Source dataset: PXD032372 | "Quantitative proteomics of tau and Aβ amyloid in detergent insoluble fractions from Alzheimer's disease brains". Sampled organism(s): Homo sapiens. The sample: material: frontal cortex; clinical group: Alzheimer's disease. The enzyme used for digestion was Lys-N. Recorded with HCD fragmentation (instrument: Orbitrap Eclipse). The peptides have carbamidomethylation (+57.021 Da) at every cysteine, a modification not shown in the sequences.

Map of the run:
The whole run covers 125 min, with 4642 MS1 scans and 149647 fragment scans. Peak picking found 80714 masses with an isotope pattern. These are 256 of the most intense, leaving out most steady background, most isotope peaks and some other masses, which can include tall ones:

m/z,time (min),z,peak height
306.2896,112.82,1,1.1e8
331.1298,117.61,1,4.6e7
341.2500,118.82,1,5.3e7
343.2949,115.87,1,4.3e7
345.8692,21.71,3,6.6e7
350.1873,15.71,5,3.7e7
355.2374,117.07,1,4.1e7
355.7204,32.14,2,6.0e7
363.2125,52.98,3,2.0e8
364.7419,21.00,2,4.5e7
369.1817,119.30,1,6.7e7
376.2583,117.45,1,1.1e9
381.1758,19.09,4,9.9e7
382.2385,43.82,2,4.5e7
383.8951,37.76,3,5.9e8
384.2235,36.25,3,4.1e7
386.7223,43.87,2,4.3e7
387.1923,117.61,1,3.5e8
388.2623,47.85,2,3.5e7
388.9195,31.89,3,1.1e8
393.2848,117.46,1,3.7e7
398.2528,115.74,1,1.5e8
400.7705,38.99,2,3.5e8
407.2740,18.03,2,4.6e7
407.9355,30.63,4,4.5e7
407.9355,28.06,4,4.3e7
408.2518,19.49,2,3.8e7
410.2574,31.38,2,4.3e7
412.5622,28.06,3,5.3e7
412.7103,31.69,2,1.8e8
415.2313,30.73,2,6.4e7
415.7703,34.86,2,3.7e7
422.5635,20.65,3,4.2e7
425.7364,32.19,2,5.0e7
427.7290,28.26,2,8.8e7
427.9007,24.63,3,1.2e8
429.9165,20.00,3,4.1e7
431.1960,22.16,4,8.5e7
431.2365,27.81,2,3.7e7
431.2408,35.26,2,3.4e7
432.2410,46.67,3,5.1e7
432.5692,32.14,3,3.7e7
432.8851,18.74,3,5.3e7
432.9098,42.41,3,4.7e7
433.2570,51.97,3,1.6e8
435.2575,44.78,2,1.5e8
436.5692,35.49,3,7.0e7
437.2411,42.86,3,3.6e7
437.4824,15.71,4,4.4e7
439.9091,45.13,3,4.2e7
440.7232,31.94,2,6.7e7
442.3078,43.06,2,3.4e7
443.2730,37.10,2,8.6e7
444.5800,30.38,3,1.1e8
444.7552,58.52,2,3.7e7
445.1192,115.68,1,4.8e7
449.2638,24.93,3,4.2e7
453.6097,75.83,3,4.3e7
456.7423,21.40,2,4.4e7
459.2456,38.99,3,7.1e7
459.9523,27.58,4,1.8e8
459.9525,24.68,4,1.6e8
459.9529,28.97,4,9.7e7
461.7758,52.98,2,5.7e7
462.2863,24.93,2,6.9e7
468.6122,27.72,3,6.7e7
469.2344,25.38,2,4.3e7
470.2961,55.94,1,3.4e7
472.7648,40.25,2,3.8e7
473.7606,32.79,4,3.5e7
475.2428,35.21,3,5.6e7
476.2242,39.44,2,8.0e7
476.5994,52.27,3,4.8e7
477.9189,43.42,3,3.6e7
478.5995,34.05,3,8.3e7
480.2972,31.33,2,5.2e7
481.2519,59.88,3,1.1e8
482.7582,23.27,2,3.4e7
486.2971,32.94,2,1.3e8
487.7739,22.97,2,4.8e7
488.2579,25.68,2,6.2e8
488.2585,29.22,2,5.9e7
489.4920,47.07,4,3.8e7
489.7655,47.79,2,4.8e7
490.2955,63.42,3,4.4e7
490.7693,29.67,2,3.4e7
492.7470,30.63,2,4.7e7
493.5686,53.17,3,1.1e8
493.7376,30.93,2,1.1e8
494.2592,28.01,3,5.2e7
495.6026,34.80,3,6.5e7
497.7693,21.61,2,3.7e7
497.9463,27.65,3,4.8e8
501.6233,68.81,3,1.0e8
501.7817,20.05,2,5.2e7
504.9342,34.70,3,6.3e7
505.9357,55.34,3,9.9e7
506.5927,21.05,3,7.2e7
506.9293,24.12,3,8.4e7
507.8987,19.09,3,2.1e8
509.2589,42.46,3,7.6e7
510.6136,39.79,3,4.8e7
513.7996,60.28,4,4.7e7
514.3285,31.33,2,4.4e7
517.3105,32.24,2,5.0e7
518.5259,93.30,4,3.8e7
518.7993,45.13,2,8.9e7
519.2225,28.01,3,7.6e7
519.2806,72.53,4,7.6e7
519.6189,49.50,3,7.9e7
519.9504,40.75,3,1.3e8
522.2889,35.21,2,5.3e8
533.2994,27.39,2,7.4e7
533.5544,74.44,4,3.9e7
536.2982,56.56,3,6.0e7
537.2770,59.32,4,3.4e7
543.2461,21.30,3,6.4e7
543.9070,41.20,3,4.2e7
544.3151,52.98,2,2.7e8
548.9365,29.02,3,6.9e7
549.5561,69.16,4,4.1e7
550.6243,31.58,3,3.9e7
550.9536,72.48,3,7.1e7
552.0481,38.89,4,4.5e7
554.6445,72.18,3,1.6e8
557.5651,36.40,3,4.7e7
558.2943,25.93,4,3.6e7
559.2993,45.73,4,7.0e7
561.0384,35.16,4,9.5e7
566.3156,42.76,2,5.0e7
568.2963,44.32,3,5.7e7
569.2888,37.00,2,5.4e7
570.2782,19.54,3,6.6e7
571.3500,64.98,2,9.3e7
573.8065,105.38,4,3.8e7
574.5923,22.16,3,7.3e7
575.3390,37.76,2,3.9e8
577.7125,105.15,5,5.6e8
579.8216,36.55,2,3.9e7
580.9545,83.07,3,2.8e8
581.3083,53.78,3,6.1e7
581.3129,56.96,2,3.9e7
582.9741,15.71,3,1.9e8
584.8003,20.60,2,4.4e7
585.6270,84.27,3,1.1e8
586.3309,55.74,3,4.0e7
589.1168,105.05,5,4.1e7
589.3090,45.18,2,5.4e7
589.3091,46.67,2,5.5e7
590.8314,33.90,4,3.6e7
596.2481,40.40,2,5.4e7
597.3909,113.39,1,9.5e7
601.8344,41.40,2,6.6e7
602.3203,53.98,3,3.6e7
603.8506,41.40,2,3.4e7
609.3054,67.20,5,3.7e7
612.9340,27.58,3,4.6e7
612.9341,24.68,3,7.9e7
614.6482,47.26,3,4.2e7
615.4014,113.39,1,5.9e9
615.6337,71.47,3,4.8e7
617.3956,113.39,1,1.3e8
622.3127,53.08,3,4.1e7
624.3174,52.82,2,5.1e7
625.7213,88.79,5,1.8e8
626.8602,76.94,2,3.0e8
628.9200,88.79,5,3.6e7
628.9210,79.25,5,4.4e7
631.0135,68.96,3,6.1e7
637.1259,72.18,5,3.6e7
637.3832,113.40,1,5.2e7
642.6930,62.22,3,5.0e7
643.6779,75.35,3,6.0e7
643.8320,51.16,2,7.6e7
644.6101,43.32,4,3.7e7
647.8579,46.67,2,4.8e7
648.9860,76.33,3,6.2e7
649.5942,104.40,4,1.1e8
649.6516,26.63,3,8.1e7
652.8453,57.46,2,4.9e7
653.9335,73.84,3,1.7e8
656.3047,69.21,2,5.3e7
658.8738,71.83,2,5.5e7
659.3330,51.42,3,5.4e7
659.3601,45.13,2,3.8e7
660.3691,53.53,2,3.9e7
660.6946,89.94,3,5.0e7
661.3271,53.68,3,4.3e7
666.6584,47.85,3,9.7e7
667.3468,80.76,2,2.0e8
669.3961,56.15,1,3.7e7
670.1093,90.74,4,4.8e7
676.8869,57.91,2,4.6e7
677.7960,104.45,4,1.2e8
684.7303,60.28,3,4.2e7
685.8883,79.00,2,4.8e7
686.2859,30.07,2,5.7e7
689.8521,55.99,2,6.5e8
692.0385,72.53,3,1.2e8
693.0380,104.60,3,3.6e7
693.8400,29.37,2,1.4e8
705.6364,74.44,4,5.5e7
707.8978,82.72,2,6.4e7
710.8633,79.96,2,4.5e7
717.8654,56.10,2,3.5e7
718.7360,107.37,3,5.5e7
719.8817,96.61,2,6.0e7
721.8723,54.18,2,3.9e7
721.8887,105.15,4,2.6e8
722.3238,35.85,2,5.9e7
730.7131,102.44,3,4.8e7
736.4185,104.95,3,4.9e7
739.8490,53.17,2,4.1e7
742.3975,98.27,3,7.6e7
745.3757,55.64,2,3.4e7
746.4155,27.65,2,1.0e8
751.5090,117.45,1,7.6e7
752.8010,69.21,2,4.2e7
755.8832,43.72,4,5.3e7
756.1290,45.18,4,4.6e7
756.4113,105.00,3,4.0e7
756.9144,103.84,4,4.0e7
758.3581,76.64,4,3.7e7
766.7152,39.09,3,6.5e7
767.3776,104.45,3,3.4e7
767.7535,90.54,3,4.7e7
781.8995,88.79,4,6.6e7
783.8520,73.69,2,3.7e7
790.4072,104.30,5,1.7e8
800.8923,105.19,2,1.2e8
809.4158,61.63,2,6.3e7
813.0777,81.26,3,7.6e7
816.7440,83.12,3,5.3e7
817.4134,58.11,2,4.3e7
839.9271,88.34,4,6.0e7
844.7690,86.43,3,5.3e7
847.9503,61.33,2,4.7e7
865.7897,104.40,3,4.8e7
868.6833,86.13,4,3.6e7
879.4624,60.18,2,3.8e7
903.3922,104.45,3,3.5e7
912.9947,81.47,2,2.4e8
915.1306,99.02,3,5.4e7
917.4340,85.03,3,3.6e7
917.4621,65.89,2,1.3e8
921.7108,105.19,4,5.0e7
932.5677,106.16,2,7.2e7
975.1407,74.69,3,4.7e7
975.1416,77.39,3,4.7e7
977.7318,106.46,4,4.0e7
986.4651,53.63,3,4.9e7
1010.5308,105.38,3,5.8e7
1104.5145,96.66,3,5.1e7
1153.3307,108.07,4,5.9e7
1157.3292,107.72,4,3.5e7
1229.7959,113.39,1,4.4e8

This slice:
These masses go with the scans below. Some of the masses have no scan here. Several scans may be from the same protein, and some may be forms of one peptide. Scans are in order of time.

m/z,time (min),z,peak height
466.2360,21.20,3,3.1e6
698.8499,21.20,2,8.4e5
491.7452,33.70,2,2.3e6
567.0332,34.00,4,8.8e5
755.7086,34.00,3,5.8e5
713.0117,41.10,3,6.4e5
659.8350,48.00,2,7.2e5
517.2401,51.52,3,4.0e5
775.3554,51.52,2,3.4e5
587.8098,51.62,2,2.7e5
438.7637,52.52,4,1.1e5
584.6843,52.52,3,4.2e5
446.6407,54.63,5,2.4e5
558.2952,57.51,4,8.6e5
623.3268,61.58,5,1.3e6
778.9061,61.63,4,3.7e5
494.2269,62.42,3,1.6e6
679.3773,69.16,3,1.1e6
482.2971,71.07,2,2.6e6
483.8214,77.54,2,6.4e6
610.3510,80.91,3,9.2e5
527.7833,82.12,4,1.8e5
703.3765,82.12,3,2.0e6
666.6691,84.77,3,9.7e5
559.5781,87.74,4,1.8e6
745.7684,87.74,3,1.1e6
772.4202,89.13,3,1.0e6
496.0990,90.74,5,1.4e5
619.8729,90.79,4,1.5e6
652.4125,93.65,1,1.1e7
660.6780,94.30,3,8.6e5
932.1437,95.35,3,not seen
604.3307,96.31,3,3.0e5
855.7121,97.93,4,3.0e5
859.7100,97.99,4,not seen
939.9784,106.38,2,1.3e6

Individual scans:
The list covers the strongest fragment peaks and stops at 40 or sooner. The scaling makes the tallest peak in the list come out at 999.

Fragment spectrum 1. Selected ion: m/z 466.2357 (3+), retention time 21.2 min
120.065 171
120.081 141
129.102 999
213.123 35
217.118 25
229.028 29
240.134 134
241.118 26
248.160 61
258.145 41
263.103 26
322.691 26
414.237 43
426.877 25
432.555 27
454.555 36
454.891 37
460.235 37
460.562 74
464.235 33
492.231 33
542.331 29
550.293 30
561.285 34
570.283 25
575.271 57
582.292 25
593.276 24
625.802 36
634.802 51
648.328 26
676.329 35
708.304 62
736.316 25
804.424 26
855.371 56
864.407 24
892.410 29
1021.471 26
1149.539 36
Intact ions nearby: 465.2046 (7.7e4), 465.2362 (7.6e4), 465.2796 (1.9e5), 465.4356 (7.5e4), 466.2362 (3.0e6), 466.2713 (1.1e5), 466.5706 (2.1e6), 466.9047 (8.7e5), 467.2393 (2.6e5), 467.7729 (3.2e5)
Ranked matches:
1. KEGVKFDESEKT: 0.99
Source protein: Endoplasmin (HSP90B1, P14625)
Identified fragments: y1 (120.065), Imm-F (120.081), b2-H2O (240.134), b2-NH3 (241.118), y2 (248.160), b2 (258.145), internal FD (263.103), b4 (414.237), precursor-H2O^3+ (460.235), precursor-NH3^3+ (460.562), y4 (464.235), y8^2+ (492.231), b5 (542.331), y10^2+ (570.283), b10^2+ (575.271), y5 (593.276), y11-H2O^2+ (625.802), y11^2+ (634.802), y6 (708.304), b7 (804.424), y7 (855.371), b10 (1149.539)

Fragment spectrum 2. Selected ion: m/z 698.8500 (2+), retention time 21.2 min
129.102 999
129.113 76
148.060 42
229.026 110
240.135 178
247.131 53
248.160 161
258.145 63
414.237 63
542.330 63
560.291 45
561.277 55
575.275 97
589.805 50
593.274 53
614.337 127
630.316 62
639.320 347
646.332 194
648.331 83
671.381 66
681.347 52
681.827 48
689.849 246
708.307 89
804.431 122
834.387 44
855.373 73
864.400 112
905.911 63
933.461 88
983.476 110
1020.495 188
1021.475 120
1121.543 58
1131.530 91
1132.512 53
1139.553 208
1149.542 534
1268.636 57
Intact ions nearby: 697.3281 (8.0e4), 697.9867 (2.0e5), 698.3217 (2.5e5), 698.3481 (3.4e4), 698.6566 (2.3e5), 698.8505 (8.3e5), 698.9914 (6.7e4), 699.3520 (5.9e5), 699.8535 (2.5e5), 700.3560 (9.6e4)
The same neutral mass as scan 1, at another charge and at about the same time. Shared peaks include scan 1's b5, b7, b10, b10^2+, y2, y5, y6 and y7.
Ranked matches:
1. KEGVKFDESEKT: 0.99
Source protein: Endoplasmin (HSP90B1, P14625)
Identified fragments: b2-H2O (240.135), y2 (248.160), b2 (258.145), b4 (414.237), b5 (542.330), y10-H2O^2+ (561.277), b10^2+ (575.275), y5 (593.274), b11-H2O^2+ (630.316), b11^2+ (639.320), b6-H2O (671.381), precursor-H2O^2+ (689.849), y6 (708.307), b7 (804.431), y7 (855.373), b8 (933.461), y8 (983.476), b9 (1020.495), y10-H2O (1121.543), b10-H2O (1131.530), b10-NH3 (1132.512), y10 (1139.553), b10 (1149.542)

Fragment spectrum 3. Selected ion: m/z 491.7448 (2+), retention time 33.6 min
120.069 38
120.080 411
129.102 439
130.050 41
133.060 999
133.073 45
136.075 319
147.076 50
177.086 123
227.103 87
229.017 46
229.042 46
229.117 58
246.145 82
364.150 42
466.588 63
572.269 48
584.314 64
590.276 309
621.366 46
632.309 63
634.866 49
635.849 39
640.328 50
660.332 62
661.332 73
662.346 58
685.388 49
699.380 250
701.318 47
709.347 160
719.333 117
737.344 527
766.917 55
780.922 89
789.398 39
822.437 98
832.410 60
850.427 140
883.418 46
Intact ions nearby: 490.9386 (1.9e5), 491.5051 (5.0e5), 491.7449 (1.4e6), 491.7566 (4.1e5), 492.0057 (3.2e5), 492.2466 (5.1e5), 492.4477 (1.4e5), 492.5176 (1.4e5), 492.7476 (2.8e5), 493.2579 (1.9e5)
Ranked matches:
1. KSGTSEFLN: 0.90
Source protein: Endoplasmin (HSP90B1, P14625)
Identified fragments: Imm-F (120.080), y1 (133.060), y2-NH3 (229.117), y2 (246.145), internal SEF (364.150), b6-H2O (572.269), b6 (590.276), a7 (709.347), b7-H2O (719.333), b7 (737.344), a8 (822.437), b8-H2O (832.410), b8 (850.427)

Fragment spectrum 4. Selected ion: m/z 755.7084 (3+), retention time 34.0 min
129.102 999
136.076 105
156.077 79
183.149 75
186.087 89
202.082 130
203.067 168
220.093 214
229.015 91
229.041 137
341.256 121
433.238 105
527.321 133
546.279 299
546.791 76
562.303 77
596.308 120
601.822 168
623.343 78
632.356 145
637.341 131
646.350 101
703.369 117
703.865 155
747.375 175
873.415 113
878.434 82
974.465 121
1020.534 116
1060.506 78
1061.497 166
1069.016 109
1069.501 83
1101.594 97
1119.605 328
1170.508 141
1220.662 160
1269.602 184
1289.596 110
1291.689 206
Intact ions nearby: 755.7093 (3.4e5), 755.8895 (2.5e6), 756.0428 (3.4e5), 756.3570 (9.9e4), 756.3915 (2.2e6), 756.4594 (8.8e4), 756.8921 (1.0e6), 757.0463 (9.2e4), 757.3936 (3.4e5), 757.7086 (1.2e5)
Ranked matches:
1. KAQAYQTGKDISTNYYASQK: 0.90
Source protein: Endoplasmin (HSP90B1, P14625)
Identified fragments: y1-H2O (129.102), Imm-Y (136.076), y4 (433.238), b10^2+ (546.279), b5 (562.303), y5 (596.308), b12-H2O^2+ (637.341), y7 (873.415), y8 (974.465), y19-NH3^2+ (1060.506), y9 (1061.497), y19^2+ (1069.016), y11 (1289.596), b12 (1291.689)
Probable co-eluting peptide: KIVADKDYSVTANS/2 at m/z 755.89, with y2 (220.093), b3 (341.256), b5 (527.321), b10 (1119.605), b11 (1220.662), y12 (1269.602)

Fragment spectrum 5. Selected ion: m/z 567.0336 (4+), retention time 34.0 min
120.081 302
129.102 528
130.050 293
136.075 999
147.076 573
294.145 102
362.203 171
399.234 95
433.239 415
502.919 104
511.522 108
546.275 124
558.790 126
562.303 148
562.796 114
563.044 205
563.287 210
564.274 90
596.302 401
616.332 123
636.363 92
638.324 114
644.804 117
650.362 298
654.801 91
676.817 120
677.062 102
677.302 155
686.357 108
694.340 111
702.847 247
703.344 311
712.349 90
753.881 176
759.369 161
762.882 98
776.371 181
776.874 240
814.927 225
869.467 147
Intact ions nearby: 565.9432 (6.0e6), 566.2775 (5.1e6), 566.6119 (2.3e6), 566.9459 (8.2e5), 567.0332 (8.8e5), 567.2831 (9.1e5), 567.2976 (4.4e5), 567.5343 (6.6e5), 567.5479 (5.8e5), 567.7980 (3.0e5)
The same neutral mass as scan 4, at another charge and at about the same time. The peaks in common include that scan's b5, b10^2+, y4 and y5.
Ranked matches:
1. KAQAYQTGKDISTNYYASQK: 0.90
Source protein: Endoplasmin (HSP90B1, P14625)
Identified fragments: y1-H2O (129.102), Imm-Y (136.075), y3 (362.203), b4 (399.234), y4 (433.239), b14^3+ (502.919), b10^2+ (546.275), b5 (562.303), y5 (596.302), b14^2+ (753.881), y6 (759.369)

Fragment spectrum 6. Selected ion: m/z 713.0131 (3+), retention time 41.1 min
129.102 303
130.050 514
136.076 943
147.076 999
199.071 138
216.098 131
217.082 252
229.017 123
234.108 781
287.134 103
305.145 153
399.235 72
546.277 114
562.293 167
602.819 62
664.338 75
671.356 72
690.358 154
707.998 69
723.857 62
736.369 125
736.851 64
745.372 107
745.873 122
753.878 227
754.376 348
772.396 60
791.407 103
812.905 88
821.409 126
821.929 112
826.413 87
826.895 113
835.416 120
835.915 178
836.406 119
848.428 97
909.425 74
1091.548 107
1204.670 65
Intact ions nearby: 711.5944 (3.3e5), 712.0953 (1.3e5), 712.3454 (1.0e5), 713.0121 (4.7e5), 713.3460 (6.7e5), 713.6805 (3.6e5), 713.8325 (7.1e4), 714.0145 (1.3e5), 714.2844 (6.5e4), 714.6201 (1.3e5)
Against scan 4, this peptide measures about 128.09 Da lighter. Shared peaks include scan 4's b5 and b10^2+. Shifted by that mass: scan 4's y4 to 305.145 (y3 here).
Ranked matches:
1. KAQAYQTGKDISTNYYASQ: 0.99
Source protein: Endoplasmin (HSP90B1, P14625)
Identified fragments: y1-NH3 (130.050), Imm-Y (136.076), y1 (147.076), y2-H2O (216.098), y2-NH3 (217.082), y2 (234.108), y3-H2O (287.134), y3 (305.145), b4 (399.235), b10^2+ (546.277), b5 (562.293), b11^2+ (602.819), b6 (690.358), b14-NH3^2+ (745.372), b14-NH3^2+ 13C (745.873), b14^2+ (753.878), b14^2+ 13C (754.376), b7 (791.407), b15-H2O^2+ (826.413), b15-NH3^2+ (826.895), b15^2+ (835.416), b15^2+ 13C (835.915), b8 (848.428), b10 (1091.548)

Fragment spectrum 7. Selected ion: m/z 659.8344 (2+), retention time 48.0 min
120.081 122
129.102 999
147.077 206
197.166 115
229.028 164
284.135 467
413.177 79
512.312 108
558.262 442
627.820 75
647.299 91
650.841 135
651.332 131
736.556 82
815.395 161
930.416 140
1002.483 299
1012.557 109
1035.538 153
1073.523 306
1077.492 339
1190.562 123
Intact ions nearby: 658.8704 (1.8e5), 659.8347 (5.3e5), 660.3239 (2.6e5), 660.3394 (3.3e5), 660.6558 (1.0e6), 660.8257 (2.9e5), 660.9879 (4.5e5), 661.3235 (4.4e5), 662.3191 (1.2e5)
Ranked matches:
1. KLFDSTTLEHQ: 0.99
Source protein: Eukaryotic translation initiation factor 3 subunit I (EIF3I, Q13347)
Identified fragments: Imm-F (120.081), y1 (147.077), y2 (284.135), y3 (413.177), precursor-H2O^2+ (650.841), precursor-NH3^2+ (651.332), y7 (815.395), y8 (930.416), b9 (1035.538), y9 (1077.492), y10 (1190.562)

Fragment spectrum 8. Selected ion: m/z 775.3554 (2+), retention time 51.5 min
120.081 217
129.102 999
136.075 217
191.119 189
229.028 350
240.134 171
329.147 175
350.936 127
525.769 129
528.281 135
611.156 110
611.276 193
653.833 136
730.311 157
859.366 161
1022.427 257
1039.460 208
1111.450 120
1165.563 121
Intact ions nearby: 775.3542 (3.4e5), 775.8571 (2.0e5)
Ranked matches:
1. KEVEEDEYKAFY: 0.90
Source protein: Endoplasmin (HSP90B1, P14625)
Identified fragments: Imm-F (120.081), Imm-Y (136.075), b2-H2O (240.134), y2 (329.147), y4 (528.281), b10^2+ (611.276), b6 (730.311), b7 (859.366), b8 (1022.427)

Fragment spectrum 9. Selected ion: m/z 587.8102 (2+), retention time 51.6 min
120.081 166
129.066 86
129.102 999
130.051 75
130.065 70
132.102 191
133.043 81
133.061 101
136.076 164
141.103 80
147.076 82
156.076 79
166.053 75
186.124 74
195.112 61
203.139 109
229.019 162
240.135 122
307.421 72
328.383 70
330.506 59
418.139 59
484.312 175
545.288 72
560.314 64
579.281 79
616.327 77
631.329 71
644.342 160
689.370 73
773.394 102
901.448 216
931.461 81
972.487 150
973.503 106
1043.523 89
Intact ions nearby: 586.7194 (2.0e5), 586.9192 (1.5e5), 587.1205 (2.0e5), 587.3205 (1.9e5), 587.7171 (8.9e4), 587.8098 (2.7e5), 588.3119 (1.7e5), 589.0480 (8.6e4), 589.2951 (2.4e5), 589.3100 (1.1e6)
Ranked matches:
1. KEIICEQAAI: 0.99
Source protein: Exocyst complex component 4 (EXOC4, Q96A65)
Identified fragments: y1 (132.102), Imm-C(cam) (133.043), y2 (203.139), b2-H2O (240.135), internal CEQ (418.139), b4 (484.312), b5 (644.342), b6 (773.394), b7 (901.448), b8 (972.487), b9 (1043.523)

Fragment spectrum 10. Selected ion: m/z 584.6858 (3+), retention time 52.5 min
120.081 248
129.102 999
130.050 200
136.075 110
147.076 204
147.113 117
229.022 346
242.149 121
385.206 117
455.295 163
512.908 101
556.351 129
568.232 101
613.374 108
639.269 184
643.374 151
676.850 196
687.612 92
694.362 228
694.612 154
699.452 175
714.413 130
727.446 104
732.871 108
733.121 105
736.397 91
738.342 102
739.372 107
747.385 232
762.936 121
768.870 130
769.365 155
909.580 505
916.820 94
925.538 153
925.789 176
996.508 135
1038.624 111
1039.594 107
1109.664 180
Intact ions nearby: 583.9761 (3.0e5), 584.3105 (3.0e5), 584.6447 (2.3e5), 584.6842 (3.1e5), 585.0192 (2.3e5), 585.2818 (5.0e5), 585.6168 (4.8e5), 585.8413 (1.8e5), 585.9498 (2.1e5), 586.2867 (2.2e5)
Ranked matches:
1. KVSSLQAEPLPRLSVK: 0.90
Source protein: Rab3 GTPase-activating protein non-catalytic subunit (RAB3GAP2, Q9H2M9)
Identified fragments: y1-H2O (129.102), y1 (147.113), b4-NH3 (385.206), y8^2+ (455.295), b6 (643.374), y6 (699.452), b7 (714.413), y14^2+ (762.936), y8 (909.580), y9 (1038.624), y10 (1109.664)

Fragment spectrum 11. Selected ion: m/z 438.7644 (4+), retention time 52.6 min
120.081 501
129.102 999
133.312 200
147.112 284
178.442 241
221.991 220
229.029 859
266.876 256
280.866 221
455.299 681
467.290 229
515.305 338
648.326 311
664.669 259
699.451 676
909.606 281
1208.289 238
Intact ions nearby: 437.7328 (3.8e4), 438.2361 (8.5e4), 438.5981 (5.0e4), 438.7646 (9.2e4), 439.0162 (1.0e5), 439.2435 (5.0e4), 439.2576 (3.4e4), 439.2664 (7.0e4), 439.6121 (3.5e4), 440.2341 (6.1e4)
The same neutral mass as scan 10, at another charge and at about the same time. The peaks in common include scan 10's y1, y6 and y8^2+.
Ranked matches:
1. KVSSLQAEPLPRLSVK: 0.60
2. other: 0.40
Source protein: Rab3 GTPase-activating protein non-catalytic subunit (RAB3GAP2, Q9H2M9), if the peptide is right
Identified fragments: y1-H2O (129.102), y1 (147.112), y8^2+ (455.299), y6 (699.451), y8 (909.606)

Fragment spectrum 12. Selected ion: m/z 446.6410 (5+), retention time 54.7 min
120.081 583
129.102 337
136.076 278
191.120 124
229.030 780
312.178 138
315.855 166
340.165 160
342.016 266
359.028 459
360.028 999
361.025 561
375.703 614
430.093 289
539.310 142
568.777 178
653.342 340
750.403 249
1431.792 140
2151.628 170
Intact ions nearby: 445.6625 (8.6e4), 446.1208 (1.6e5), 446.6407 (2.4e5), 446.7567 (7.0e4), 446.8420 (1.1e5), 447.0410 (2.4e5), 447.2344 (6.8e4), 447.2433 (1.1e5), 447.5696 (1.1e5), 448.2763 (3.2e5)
Ranked matches:
1. KDIDKQYVGFATLPNQVHR: 0.60
2. other: 0.40
Source protein: a variant or close relative of Septin-5 (SEPTIN5, Q99719), if the peptide is right
Identified fragments: Imm-F (120.081), Imm-Y (136.076), y2 (312.178), y6^2+ (375.703), y4 (539.310), y5 (653.342), y6 (750.403)

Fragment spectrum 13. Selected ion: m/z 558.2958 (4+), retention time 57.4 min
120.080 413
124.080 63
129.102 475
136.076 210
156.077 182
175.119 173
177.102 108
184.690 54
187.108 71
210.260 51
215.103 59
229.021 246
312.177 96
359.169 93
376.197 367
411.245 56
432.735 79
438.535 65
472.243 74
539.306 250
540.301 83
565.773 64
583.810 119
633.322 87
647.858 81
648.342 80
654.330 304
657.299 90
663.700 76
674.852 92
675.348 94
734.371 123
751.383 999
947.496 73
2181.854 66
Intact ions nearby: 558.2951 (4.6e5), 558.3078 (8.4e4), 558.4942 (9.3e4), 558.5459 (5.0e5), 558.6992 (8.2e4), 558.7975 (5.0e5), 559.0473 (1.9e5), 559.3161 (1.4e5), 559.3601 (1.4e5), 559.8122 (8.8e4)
Ranked matches:
1. KDIDKQYVGFATLPN[Deamidated]QVHR: 0.98
Source protein: a variant or close relative of Septin-5 (SEPTIN5, Q99719)
Identified fragments: Imm-F (120.080), Imm-Y (136.076), y1 (175.119), y2 (312.177), y6^2+ (376.197), y3 (411.245), y7^2+ (432.735), b4 (472.243), y4 (539.306), y10-NH3^2+ (583.810), b11^2+ (633.322), y5 (654.330), b12-H2O^2+ (674.852), b12-NH3^2+ (675.348), y6-NH3 (734.371), y6 (751.383), y8-H2O (947.496)

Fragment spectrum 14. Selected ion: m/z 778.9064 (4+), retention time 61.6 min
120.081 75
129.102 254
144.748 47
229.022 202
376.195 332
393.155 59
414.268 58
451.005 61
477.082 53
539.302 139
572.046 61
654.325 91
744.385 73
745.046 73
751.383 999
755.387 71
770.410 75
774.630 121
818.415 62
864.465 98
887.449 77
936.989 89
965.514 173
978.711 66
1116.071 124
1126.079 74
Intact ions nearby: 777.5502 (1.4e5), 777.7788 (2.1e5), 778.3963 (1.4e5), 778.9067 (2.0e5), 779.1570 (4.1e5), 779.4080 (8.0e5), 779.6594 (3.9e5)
Ranked matches:
1. KLATPEDKQDIDKQYVGFATLPN[Deamidated]QVHR: 0.85
2. other: 0.15
Source protein: Septin-5 (SEPTIN5, Q99719)
Identified fragments: Imm-F (120.081), y6^2+ (376.195), b4 (414.268), y4 (539.302), y5 (654.325), y6 (751.383), b7 (755.387), y7 (864.465), b15^2+ (887.449), b16^2+ (936.989), y8 (965.514), b20-H2O^2+ (1116.071)

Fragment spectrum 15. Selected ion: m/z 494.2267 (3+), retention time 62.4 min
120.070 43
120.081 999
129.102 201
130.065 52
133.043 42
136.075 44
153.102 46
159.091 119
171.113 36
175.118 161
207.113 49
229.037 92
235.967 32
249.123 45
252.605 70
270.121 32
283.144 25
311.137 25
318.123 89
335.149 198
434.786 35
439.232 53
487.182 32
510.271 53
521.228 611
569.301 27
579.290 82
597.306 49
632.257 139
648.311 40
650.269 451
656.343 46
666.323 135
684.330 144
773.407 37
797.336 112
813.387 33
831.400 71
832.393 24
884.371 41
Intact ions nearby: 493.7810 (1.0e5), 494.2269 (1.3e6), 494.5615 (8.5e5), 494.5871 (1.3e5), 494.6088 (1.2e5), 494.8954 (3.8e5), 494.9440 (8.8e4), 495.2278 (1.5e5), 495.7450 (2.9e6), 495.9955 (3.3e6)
Ranked matches:
1. KYFASSFEWCR: 0.99
Source protein: F-box only protein 2 (FBXO2, Q9UK22)
Identified fragments: Imm-F (120.081), Imm-C(cam) (133.043), Imm-Y (136.075), Imm-W (159.091), y1 (175.118), y3-NH3^2+ (252.605), internal YF-CO (283.144), internal YF (311.137), y2-NH3 (318.123), y2 (335.149), b3 (439.232), b4 (510.271), y3 (521.228), b5-H2O (579.290), b5 (597.306), y4-H2O (632.257), y4 (650.269), a6 (656.343), b6-H2O (666.323), b6 (684.330), y5 (797.336), b7-H2O (813.387), b7 (831.400), y6 (884.371)

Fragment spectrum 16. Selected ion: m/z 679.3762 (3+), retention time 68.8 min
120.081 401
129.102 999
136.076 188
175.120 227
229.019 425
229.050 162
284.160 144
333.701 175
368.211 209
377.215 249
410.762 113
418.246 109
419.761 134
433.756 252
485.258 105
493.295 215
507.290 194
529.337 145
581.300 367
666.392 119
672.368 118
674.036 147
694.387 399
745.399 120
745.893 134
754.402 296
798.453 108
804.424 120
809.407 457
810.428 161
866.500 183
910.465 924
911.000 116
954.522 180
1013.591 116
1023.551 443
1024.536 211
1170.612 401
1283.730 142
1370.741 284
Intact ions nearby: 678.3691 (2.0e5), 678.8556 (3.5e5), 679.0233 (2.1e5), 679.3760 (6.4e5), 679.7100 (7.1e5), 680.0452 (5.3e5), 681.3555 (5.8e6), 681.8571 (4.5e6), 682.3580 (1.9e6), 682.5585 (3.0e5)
Ranked matches:
1. KSTLVHSLFLTDLYKDR: 0.99
Source protein: Septin-5 (SEPTIN5, Q99719)
Identified fragments: Imm-F (120.081), Imm-Y (136.076), y1 (175.120), b6^2+ (333.701), b7-H2O^2+ (368.211), b7^2+ (377.215), y3 (418.246), b8^2+ (433.756), b9^2+ (507.290), b5 (529.337), y4 (581.300), b6 (666.392), y5 (694.387), y12-H2O^2+ (745.399), y12-NH3^2+ (745.893), y12^2+ (754.402), y6 (809.407), b8 (866.500), y7 (910.465), y15^2+ (911.000), y16^2+ (954.522), b9 (1013.591), y8 (1023.551), y9 (1170.612), y11 (1370.741)

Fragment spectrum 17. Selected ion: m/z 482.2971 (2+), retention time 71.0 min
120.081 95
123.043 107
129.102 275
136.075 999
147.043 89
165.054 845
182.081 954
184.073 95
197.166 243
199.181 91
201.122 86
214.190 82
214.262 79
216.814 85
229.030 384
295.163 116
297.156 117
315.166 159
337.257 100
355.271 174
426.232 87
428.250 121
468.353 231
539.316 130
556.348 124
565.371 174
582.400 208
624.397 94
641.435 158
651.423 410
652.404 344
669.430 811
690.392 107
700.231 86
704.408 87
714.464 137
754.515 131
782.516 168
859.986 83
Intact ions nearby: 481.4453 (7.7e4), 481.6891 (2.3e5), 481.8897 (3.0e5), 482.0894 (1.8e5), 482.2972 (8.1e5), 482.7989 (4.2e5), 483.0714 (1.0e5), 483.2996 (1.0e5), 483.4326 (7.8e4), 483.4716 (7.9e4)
Ranked matches:
1. KLIINSLY: 0.99
Source protein: Endoplasmin (HSP90B1, P14625)
Identified fragments: Imm-Y (136.075), y1 (182.081), internal SL (201.122), a2 (214.190), y2 (295.163), internal INS-H2O (297.156), internal INS (315.166), b3-H2O (337.257), b3 (355.271), internal IINS (428.250), b4 (468.353), b5-NH3 (565.371), b5 (582.400), a6 (641.435), b6-H2O (651.423), b6-NH3 (652.404), b6 (669.430), y6-H2O (704.408), a7 (754.515), b7 (782.516)

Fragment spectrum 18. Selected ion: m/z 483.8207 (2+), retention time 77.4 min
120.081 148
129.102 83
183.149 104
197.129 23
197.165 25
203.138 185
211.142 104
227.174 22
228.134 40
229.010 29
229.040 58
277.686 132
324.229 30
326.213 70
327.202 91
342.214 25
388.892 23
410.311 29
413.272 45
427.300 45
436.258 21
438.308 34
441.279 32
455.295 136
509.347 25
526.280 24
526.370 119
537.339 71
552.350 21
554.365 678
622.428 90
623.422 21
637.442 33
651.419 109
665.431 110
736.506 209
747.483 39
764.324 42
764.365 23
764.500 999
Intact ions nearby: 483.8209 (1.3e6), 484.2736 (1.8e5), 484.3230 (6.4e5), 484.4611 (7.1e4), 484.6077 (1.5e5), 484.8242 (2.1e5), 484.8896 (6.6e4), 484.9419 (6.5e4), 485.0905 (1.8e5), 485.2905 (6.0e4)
Ranked matches:
1. KVNIVPLIA: 0.99
Source protein: Septin-5 (SEPTIN5, Q99719)
Identified fragments: internal VP (197.129), y2 (203.138), b2-NH3 (211.142), internal LI (227.174), internal NI (228.134), b5^2+ (277.686), internal PLI (324.229), b6^2+ (326.213), internal VNI (327.202), b3 (342.214), y4 (413.272), a4 (427.300), b4 (455.295), a5 (526.370), b5-NH3 (537.339), b5 (554.365), a6 (623.422), b6 (651.419), a7 (736.506), b7-NH3 (747.483), b7 (764.500)

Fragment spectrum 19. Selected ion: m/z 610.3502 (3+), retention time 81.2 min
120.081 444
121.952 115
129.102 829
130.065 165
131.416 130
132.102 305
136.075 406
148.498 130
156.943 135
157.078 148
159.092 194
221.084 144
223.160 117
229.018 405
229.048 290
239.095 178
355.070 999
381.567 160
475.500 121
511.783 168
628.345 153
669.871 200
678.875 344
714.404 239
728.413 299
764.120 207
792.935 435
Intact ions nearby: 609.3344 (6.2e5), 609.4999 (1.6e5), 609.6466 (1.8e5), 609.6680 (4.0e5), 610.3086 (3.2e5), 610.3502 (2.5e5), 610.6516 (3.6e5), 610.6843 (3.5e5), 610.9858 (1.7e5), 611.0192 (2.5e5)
Ranked matches:
1. KLLSAEERISQTVEIL: 0.90
Source protein: Septin-5 (SEPTIN5, Q99719)
Identified fragments: y1 (132.102), b12-H2O^2+ (669.871), b12^2+ (678.875), b13^2+ (728.413), b14^2+ (792.935)

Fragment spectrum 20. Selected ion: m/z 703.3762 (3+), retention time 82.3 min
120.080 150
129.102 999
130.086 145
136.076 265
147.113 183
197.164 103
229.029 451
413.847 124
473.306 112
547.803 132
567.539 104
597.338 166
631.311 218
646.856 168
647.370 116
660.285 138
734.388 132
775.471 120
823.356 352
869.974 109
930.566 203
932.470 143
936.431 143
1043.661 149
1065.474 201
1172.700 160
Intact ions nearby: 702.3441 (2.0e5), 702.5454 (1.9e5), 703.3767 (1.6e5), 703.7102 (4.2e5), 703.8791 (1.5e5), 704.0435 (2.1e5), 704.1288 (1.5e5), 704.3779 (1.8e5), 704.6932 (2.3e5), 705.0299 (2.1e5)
Ranked matches:
1. KEEASDYLELDTIKNLVK: 0.90
Source protein: Endoplasmin (HSP90B1, P14625)
Identified fragments: y1-H2O (129.102), y1-NH3 (130.086), Imm-Y (136.076), y1 (147.113), y4 (473.306), b6 (660.285), b7 (823.356), y8 (930.566), b8 (936.431), y9 (1043.661), b9 (1065.474), y10 (1172.700)

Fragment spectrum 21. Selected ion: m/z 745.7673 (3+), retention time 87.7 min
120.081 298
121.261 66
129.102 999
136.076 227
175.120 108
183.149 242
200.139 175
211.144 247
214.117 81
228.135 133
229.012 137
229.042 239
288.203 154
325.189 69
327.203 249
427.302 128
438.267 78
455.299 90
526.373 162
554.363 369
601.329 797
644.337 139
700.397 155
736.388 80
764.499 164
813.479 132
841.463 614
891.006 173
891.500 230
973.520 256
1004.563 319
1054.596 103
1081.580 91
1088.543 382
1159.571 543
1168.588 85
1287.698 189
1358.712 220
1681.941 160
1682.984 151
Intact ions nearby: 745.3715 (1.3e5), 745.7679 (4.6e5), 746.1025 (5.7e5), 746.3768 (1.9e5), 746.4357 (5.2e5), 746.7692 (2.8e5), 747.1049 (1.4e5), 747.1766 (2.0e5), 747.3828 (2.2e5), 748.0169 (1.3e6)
Compared with scan 18, the neutral mass is about 1268.65 Da heavier. Recurring here: scan 18's b4, b5 and b7. Shifted by that mass: scan 18's y4 to 1681.941 (y15 here).
Ranked matches:
1. KVNIVPLIAKADCLVPSEIR: 0.99
Source protein: Septin-5 (SEPTIN5, Q99719)
Identified fragments: y1 (175.120), internal AK (200.139), b2-NH3 (211.144), internal VN (214.117), internal NI (228.135), y2 (288.203), b3-NH3 (325.189), internal VNI (327.203), a4 (427.302), b4-NH3 (438.267), b4 (455.299), a5 (526.373), b5 (554.363), y5 (601.329), y11^2+ (644.337), y6 (700.397), y13^2+ (736.388), b7 (764.499), y7 (813.479), y15^2+ (841.463), y16^2+ (891.006), y16^2+ 13C (891.500), y8 (973.520), y18^2+ (1004.563), y9 (1088.543), y10 (1159.571), y11 (1287.698), y12 (1358.712), y15 (1681.941)

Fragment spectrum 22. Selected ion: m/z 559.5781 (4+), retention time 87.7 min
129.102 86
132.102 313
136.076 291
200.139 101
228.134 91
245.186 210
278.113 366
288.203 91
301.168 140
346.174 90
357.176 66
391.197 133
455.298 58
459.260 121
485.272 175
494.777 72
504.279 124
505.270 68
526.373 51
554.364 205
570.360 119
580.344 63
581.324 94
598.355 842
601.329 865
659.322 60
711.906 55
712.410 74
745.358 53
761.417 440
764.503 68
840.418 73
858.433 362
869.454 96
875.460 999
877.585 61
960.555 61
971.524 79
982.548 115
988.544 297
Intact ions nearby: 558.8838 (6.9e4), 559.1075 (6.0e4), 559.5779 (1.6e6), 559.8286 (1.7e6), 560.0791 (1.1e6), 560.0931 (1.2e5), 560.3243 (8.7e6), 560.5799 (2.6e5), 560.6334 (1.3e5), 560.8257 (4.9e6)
The same neutral mass as scan 21, in a different charge state and at about the same time. Recurring here: scan 21's b4, b5, b7, y2 and y5.
Ranked matches:
1. KVNIVPLIAKADCLVPSEIR: 0.90
Source protein: Septin-5 (SEPTIN5, Q99719)
Identified fragments: y2 (288.203), y5^2+ (301.168), b4 (455.298), y4 (504.279), a5 (526.373), b5 (554.364), y5 (601.329), b13^2+ (711.906), b13^2+ 13C (712.410), b7 (764.503), b8 (877.585)

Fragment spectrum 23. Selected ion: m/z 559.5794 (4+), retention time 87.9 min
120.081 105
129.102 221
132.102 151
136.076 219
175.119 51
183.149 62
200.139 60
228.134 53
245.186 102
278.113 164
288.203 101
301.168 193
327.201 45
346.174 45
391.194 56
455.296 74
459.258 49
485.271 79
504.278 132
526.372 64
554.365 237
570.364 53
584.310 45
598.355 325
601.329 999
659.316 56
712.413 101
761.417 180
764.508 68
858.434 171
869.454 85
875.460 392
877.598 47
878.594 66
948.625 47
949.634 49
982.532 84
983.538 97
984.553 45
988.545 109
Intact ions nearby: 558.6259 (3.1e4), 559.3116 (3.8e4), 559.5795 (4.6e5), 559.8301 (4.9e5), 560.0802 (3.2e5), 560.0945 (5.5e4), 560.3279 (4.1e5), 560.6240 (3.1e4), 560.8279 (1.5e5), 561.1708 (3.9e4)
Same precursor as scan 22 and at about the same time. The peaks in common include scan 22's b4, b5, b7, y2, y4, y5 and y5^2+.
Ranked matches:
1. KVNIVPLIAKADCLVPSEIR: 0.90
Source protein: Septin-5 (SEPTIN5, Q99719)
Identified fragments: y1 (175.119), y2 (288.203), y5^2+ (301.168), internal VNI (327.201), b4 (455.296), y4 (504.278), a5 (526.372), b5 (554.365), y5 (601.329), b7 (764.508), b9 (948.625), b9 13C (949.634)

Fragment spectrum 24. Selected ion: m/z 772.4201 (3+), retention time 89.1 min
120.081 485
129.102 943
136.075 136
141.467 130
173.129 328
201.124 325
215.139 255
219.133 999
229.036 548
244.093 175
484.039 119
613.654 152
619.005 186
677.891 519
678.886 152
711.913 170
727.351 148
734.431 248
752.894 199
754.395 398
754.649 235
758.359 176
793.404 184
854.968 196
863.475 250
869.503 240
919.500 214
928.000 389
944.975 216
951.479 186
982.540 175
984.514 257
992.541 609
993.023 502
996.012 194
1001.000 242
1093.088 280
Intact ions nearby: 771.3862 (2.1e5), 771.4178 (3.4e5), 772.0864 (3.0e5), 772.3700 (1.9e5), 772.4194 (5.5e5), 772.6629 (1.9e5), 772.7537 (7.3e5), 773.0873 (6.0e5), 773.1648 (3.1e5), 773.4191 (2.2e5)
Ranked matches:
1. KIRLISLTDENALSGNEELTV: 0.90
Source protein: Endoplasmin (HSP90B1, P14625)
Identified fragments: y2-H2O (201.124), y2 (219.133), b12^2+ (677.891), b13^2+ (734.431), b16-NH3^2+ (854.968), b16^2+ (863.475), b17-NH3^2+ (919.500), b17^2+ (928.000)

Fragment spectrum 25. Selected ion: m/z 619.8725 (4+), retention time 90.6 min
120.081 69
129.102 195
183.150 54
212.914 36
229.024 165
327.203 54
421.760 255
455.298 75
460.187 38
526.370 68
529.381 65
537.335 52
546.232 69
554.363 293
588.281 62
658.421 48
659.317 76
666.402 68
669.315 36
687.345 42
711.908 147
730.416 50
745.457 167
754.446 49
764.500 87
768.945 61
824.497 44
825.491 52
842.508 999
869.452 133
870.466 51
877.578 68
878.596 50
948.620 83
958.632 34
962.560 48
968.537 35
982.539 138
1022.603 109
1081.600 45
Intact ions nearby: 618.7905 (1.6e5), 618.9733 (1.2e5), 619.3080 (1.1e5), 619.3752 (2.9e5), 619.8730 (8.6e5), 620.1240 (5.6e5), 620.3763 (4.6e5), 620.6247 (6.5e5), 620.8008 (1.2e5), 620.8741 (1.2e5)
Compared with scan 23, the neutral mass is about 241.17 Da heavier. Recurring here: scan 23's b4, b5, b7 and b9. Shifted by that mass, divided by the ion's charge: that scan's y2 to 529.381 (y4 here), y4 to 745.457 (y6 here), y5 to 842.508 (y7 here), y5^2+ to 421.760 (y7^2+ here).
Ranked matches:
1. KVNIVPLIAKADCLVPSEIRKL: 0.90
Source protein: Septin-5 (SEPTIN5, Q99719)
Identified fragments: internal VNI (327.203), y7^2+ (421.760), b4 (455.298), internal ADCL (460.187), a5 (526.370), y4 (529.381), b5-NH3 (537.335), b5 (554.363), y5 (658.421), b13^2+ (711.908), y6 (745.457), b7 (764.500), y7-H2O (824.497), y7-NH3 (825.491), y7 (842.508), b8 (877.578), b9 (948.620)

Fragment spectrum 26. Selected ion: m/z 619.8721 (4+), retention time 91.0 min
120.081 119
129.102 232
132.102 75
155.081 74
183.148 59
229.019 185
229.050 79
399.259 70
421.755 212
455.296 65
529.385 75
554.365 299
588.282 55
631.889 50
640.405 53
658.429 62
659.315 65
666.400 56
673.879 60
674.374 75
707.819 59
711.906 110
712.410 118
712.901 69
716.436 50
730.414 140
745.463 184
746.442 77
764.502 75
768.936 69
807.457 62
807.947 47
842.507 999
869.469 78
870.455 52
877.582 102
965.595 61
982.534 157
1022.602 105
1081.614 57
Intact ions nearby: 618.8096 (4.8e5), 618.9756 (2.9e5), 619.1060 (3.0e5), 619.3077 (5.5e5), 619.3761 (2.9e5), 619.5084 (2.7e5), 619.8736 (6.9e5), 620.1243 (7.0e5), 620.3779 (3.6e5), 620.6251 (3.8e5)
The same precursor as scan 25 and at about the same time. Shared peaks include scan 25's b7, b8, b13^2+, y4, y5, y6, y7 and y7^2+.
Ranked matches:
1. KVNIVPLIAKADCLVPSEIRKL: 0.99
Source protein: Septin-5 (SEPTIN5, Q99719)
Identified fragments: y1 (132.102), y7^2+ (421.755), b4 (455.296), y4 (529.385), b5 (554.365), b12^2+ (631.889), y5-H2O (640.405), y5 (658.429), b13^2+ (711.906), b13^2+ 13C (712.410), y6 (745.463), b7 (764.502), y7 (842.507), b8 (877.582)

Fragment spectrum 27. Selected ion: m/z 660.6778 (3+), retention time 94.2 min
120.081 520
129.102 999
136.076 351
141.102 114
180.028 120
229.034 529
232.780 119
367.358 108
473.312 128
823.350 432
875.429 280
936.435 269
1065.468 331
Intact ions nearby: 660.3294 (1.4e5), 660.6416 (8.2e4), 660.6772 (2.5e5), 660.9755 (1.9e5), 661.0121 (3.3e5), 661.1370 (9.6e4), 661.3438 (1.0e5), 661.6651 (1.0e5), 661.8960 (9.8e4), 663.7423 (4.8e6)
Against scan 20, the neutral mass is about 128.10 Da lighter. Recurring here: scan 20's b7, b8 and b9.
Ranked matches:
1. KEEASDYLELDTIKNLV: 0.90
Source protein: Endoplasmin (HSP90B1, P14625)
Identified fragments: Imm-Y (136.076), y4 (473.312), b7 (823.350), b15^2+ (875.429), b8 (936.435), b9 (1065.468)

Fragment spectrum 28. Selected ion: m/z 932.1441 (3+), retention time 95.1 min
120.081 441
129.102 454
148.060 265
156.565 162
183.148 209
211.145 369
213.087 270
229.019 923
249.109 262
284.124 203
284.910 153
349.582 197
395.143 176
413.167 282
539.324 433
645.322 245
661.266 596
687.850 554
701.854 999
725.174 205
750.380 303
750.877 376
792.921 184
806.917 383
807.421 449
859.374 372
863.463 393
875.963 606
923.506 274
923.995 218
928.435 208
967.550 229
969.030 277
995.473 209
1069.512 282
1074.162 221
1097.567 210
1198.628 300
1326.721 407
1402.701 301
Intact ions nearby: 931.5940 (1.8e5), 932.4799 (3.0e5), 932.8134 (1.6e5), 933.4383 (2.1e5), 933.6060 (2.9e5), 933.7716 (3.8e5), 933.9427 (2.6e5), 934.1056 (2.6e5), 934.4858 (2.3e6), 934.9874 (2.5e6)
Ranked matches:
1. KLTQDSRM[Oxidation]ESPIPILPLPTPDAETE: 0.90
Source protein: Septin-5 (SEPTIN5, Q99719)
Identified fragments: y1 (148.060), y2 (249.109), internal PDA (284.124), internal PDAE (413.167), b11^2+ (645.322), y6 (661.266), b12^2+ (701.854), b13^2+ (750.380), b13^2+ 13C (750.877), b14^2+ (806.917), b14^2+ 13C (807.421), y8 (859.374), b15^2+ (863.463), y10 (1069.512), b12 (1402.701)

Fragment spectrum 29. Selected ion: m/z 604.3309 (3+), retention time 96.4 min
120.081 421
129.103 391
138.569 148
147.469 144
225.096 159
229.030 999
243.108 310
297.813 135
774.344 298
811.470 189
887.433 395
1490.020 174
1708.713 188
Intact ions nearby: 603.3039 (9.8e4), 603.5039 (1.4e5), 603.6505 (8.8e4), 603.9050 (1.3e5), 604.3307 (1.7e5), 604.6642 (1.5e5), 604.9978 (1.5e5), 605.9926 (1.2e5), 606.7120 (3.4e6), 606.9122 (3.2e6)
Ranked matches:
1. KQLEDCLILQTLLHS: 0.90
Source protein: Rab3 GTPase-activating protein non-catalytic subunit (RAB3GAP2, Q9H2M9)
Identified fragments: b2-H2O^2+ (120.081), y2-H2O (225.096), y2 (243.108), b6 (774.344), y7 (811.470), b7 (887.433)

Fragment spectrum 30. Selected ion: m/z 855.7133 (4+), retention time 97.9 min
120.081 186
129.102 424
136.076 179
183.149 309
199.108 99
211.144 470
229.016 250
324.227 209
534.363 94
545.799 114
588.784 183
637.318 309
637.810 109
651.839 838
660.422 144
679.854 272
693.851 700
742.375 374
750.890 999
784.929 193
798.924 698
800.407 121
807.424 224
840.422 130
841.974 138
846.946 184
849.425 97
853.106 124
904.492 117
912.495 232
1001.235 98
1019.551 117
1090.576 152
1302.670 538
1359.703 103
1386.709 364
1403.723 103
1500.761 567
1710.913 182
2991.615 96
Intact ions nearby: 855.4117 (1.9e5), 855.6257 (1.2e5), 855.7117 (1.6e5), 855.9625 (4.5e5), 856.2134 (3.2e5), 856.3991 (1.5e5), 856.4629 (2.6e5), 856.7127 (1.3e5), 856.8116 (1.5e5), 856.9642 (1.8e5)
Ranked matches:
1. KLTQDSRMESPIPILPLPTPDAETEKLIRM: 0.90
Source protein: Septin-5 (SEPTIN5, Q99719)
Identified fragments: internal PI-CO (183.149), internal PT (199.108), internal PI (211.144), internal IPI (324.227), internal PIPIL (534.363), y9^2+ (545.799), b10^2+ (588.784), b11^2+ (637.318), y11^2+ (651.839), y5 (660.422), b12^2+ (693.851), b13^2+ (742.375), y13^2+ (750.890), b14^2+ (798.924), y14^2+ (807.424), b15-NH3^2+ (846.946), y16^2+ (912.495), y8 (1019.551), y9 (1090.576), y11 (1302.670), b12 (1386.709), y12 (1403.723), y13 (1500.761), y15 (1710.913)

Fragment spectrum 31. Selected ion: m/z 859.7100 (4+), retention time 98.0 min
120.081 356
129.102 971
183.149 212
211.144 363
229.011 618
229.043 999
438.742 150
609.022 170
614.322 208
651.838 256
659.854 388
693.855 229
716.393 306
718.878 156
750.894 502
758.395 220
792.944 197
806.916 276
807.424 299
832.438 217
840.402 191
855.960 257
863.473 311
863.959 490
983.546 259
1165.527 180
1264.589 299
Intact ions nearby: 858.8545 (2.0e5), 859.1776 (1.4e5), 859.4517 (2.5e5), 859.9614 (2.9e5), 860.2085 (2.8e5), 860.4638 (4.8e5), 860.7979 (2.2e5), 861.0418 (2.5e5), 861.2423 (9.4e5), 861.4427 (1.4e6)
Compared with scan 30, the neutral mass is about 15.99 Da heavier. Shared peaks include scan 30's y11^2+, y13^2+ and y14^2+. Moved by the same mass, divided by the ion's charge: scan 30's b14^2+ to 806.916.
Ranked matches:
1. KLTQDSRM[Oxidation]ESPIPILPLPTPDAETEKLIRM: 0.60
2. other: 0.40
Source protein: Septin-5 (SEPTIN5, Q99719), if the peptide is right
Identified fragments: y11^2+ (651.838), y12-NH3^2+ (693.855), y13^2+ (750.894), b14^2+ (806.916), y14^2+ (807.424), y15^2+ (855.960), b15^2+ (863.473)

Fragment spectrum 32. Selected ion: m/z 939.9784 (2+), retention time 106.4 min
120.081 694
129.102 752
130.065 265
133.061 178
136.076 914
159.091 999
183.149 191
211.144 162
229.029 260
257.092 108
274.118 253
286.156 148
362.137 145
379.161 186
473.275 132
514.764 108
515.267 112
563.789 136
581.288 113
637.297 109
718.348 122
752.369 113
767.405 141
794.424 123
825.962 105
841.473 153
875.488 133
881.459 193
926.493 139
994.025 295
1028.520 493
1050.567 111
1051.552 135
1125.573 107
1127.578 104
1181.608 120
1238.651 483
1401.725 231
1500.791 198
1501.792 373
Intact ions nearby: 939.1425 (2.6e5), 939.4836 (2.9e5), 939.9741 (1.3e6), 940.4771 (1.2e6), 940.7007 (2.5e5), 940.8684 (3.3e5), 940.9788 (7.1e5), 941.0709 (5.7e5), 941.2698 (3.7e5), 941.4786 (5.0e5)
Ranked matches:
1. KYSQFINFPIYVWSS: 0.98
Source protein: Endoplasmin (HSP90B1, P14625)
Identified fragments: Imm-F (120.081), Imm-Y (136.076), Imm-W (159.091), internal PI-CO (183.149), internal PI (211.144), internal WS (274.118), internal VW (286.156), y3 (379.161), internal PIYV (473.275), b8^2+ (514.764), b8^2+ 13C (515.267), b5-NH3 (637.297), b6 (767.405), b7 (881.459), b8 (1028.520), b9 (1125.573), b10 (1238.651), b11 (1401.725), b12 (1500.791)

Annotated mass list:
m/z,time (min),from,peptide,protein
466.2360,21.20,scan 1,KEGVKFDESEKT,HSP90B1
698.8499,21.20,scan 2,KEGVKFDESEKT,HSP90B1
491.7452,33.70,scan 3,KSGTSEFLN,HSP90B1
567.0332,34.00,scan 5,KAQAYQTGKDISTNYYASQK,HSP90B1
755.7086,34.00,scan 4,KAQAYQTGKDISTNYYASQK,HSP90B1
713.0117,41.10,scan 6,KAQAYQTGKDISTNYYASQ,HSP90B1
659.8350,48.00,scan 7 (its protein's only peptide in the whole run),KLFDSTTLEHQ,EIF3I (rests on one peptide)
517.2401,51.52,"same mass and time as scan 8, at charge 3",KEVEEDEYKAFY,HSP90B1
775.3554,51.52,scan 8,KEVEEDEYKAFY,HSP90B1
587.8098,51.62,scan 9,KEIICEQAAI,EXOC4
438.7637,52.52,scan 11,KVSSLQAEPLPRLSVK (uncertain),"RAB3GAP2, if the peptide is right"
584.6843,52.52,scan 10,KVSSLQAEPLPRLSVK,RAB3GAP2
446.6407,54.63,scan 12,KDIDKQYVGFATLPNQVHR (uncertain),"a variant or close relative of SEPTIN5, if the peptide is right"
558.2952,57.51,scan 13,KDIDKQYVGFATLPN[Deamidated]QVHR,a variant or close relative of SEPTIN5
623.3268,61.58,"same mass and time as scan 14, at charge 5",KLATPEDKQDIDKQYVGFATLPN[Deamidated]QVHR,SEPTIN5
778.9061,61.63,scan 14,KLATPEDKQDIDKQYVGFATLPN[Deamidated]QVHR,SEPTIN5
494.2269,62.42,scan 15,KYFASSFEWCR,FBXO2
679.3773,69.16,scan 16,KSTLVHSLFLTDLYKDR,SEPTIN5
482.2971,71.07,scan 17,KLIINSLY,HSP90B1
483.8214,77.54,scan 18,KVNIVPLIA,SEPTIN5
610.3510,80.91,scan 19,KLLSAEERISQTVEIL,SEPTIN5
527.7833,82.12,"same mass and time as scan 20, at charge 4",KEEASDYLELDTIKNLVK,HSP90B1
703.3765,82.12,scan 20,KEEASDYLELDTIKNLVK,HSP90B1
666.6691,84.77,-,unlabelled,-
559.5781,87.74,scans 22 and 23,KVNIVPLIAKADCLVPSEIR,SEPTIN5
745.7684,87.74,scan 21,KVNIVPLIAKADCLVPSEIR,SEPTIN5
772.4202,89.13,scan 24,KIRLISLTDENALSGNEELTV,HSP90B1
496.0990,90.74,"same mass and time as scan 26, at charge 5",KVNIVPLIAKADCLVPSEIRKL,SEPTIN5
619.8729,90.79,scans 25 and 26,KVNIVPLIAKADCLVPSEIRKL,SEPTIN5
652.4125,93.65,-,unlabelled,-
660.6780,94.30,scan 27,KEEASDYLELDTIKNLV,HSP90B1
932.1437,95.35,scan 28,KLTQDSRM[Oxidation]ESPIPILPLPTPDAETE,SEPTIN5
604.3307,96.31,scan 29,KQLEDCLILQTLLHS,RAB3GAP2
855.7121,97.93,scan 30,KLTQDSRMESPIPILPLPTPDAETEKLIRM,SEPTIN5
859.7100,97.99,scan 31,KLTQDSRM[Oxidation]ESPIPILPLPTPDAETEKLIRM (uncertain),"SEPTIN5, if the peptide is right"
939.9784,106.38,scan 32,KYSQFINFPIYVWSS,HSP90B1

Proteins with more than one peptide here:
- Scans 1, 2, 3, 4, 5, 6, 8, 17, 20, 24, 27 and 32: 10 peptides of Endoplasmin (HSP90B1, P14625). These scans cover residues 87-94, 114-134, 168-176, 252-284, 348-359, 593-604 and 663-682 of its 803 residues.
- Scans 10 and 29: 2 peptides of Rab3 GTPase-activating protein non-catalytic subunit (RAB3GAP2, Q9H2M9). These scans cover residues 891-905 and 913-928 of its 1393 residues. Scan 11 may belong here too.
- Scans 13, 14, 16, 18, 19, 21, 22, 23, 25, 26, 28 and 30: 9 peptides of Septin-5 (SEPTIN5, Q99719) or of its close relatives. Scans 12 and 31 may belong here too.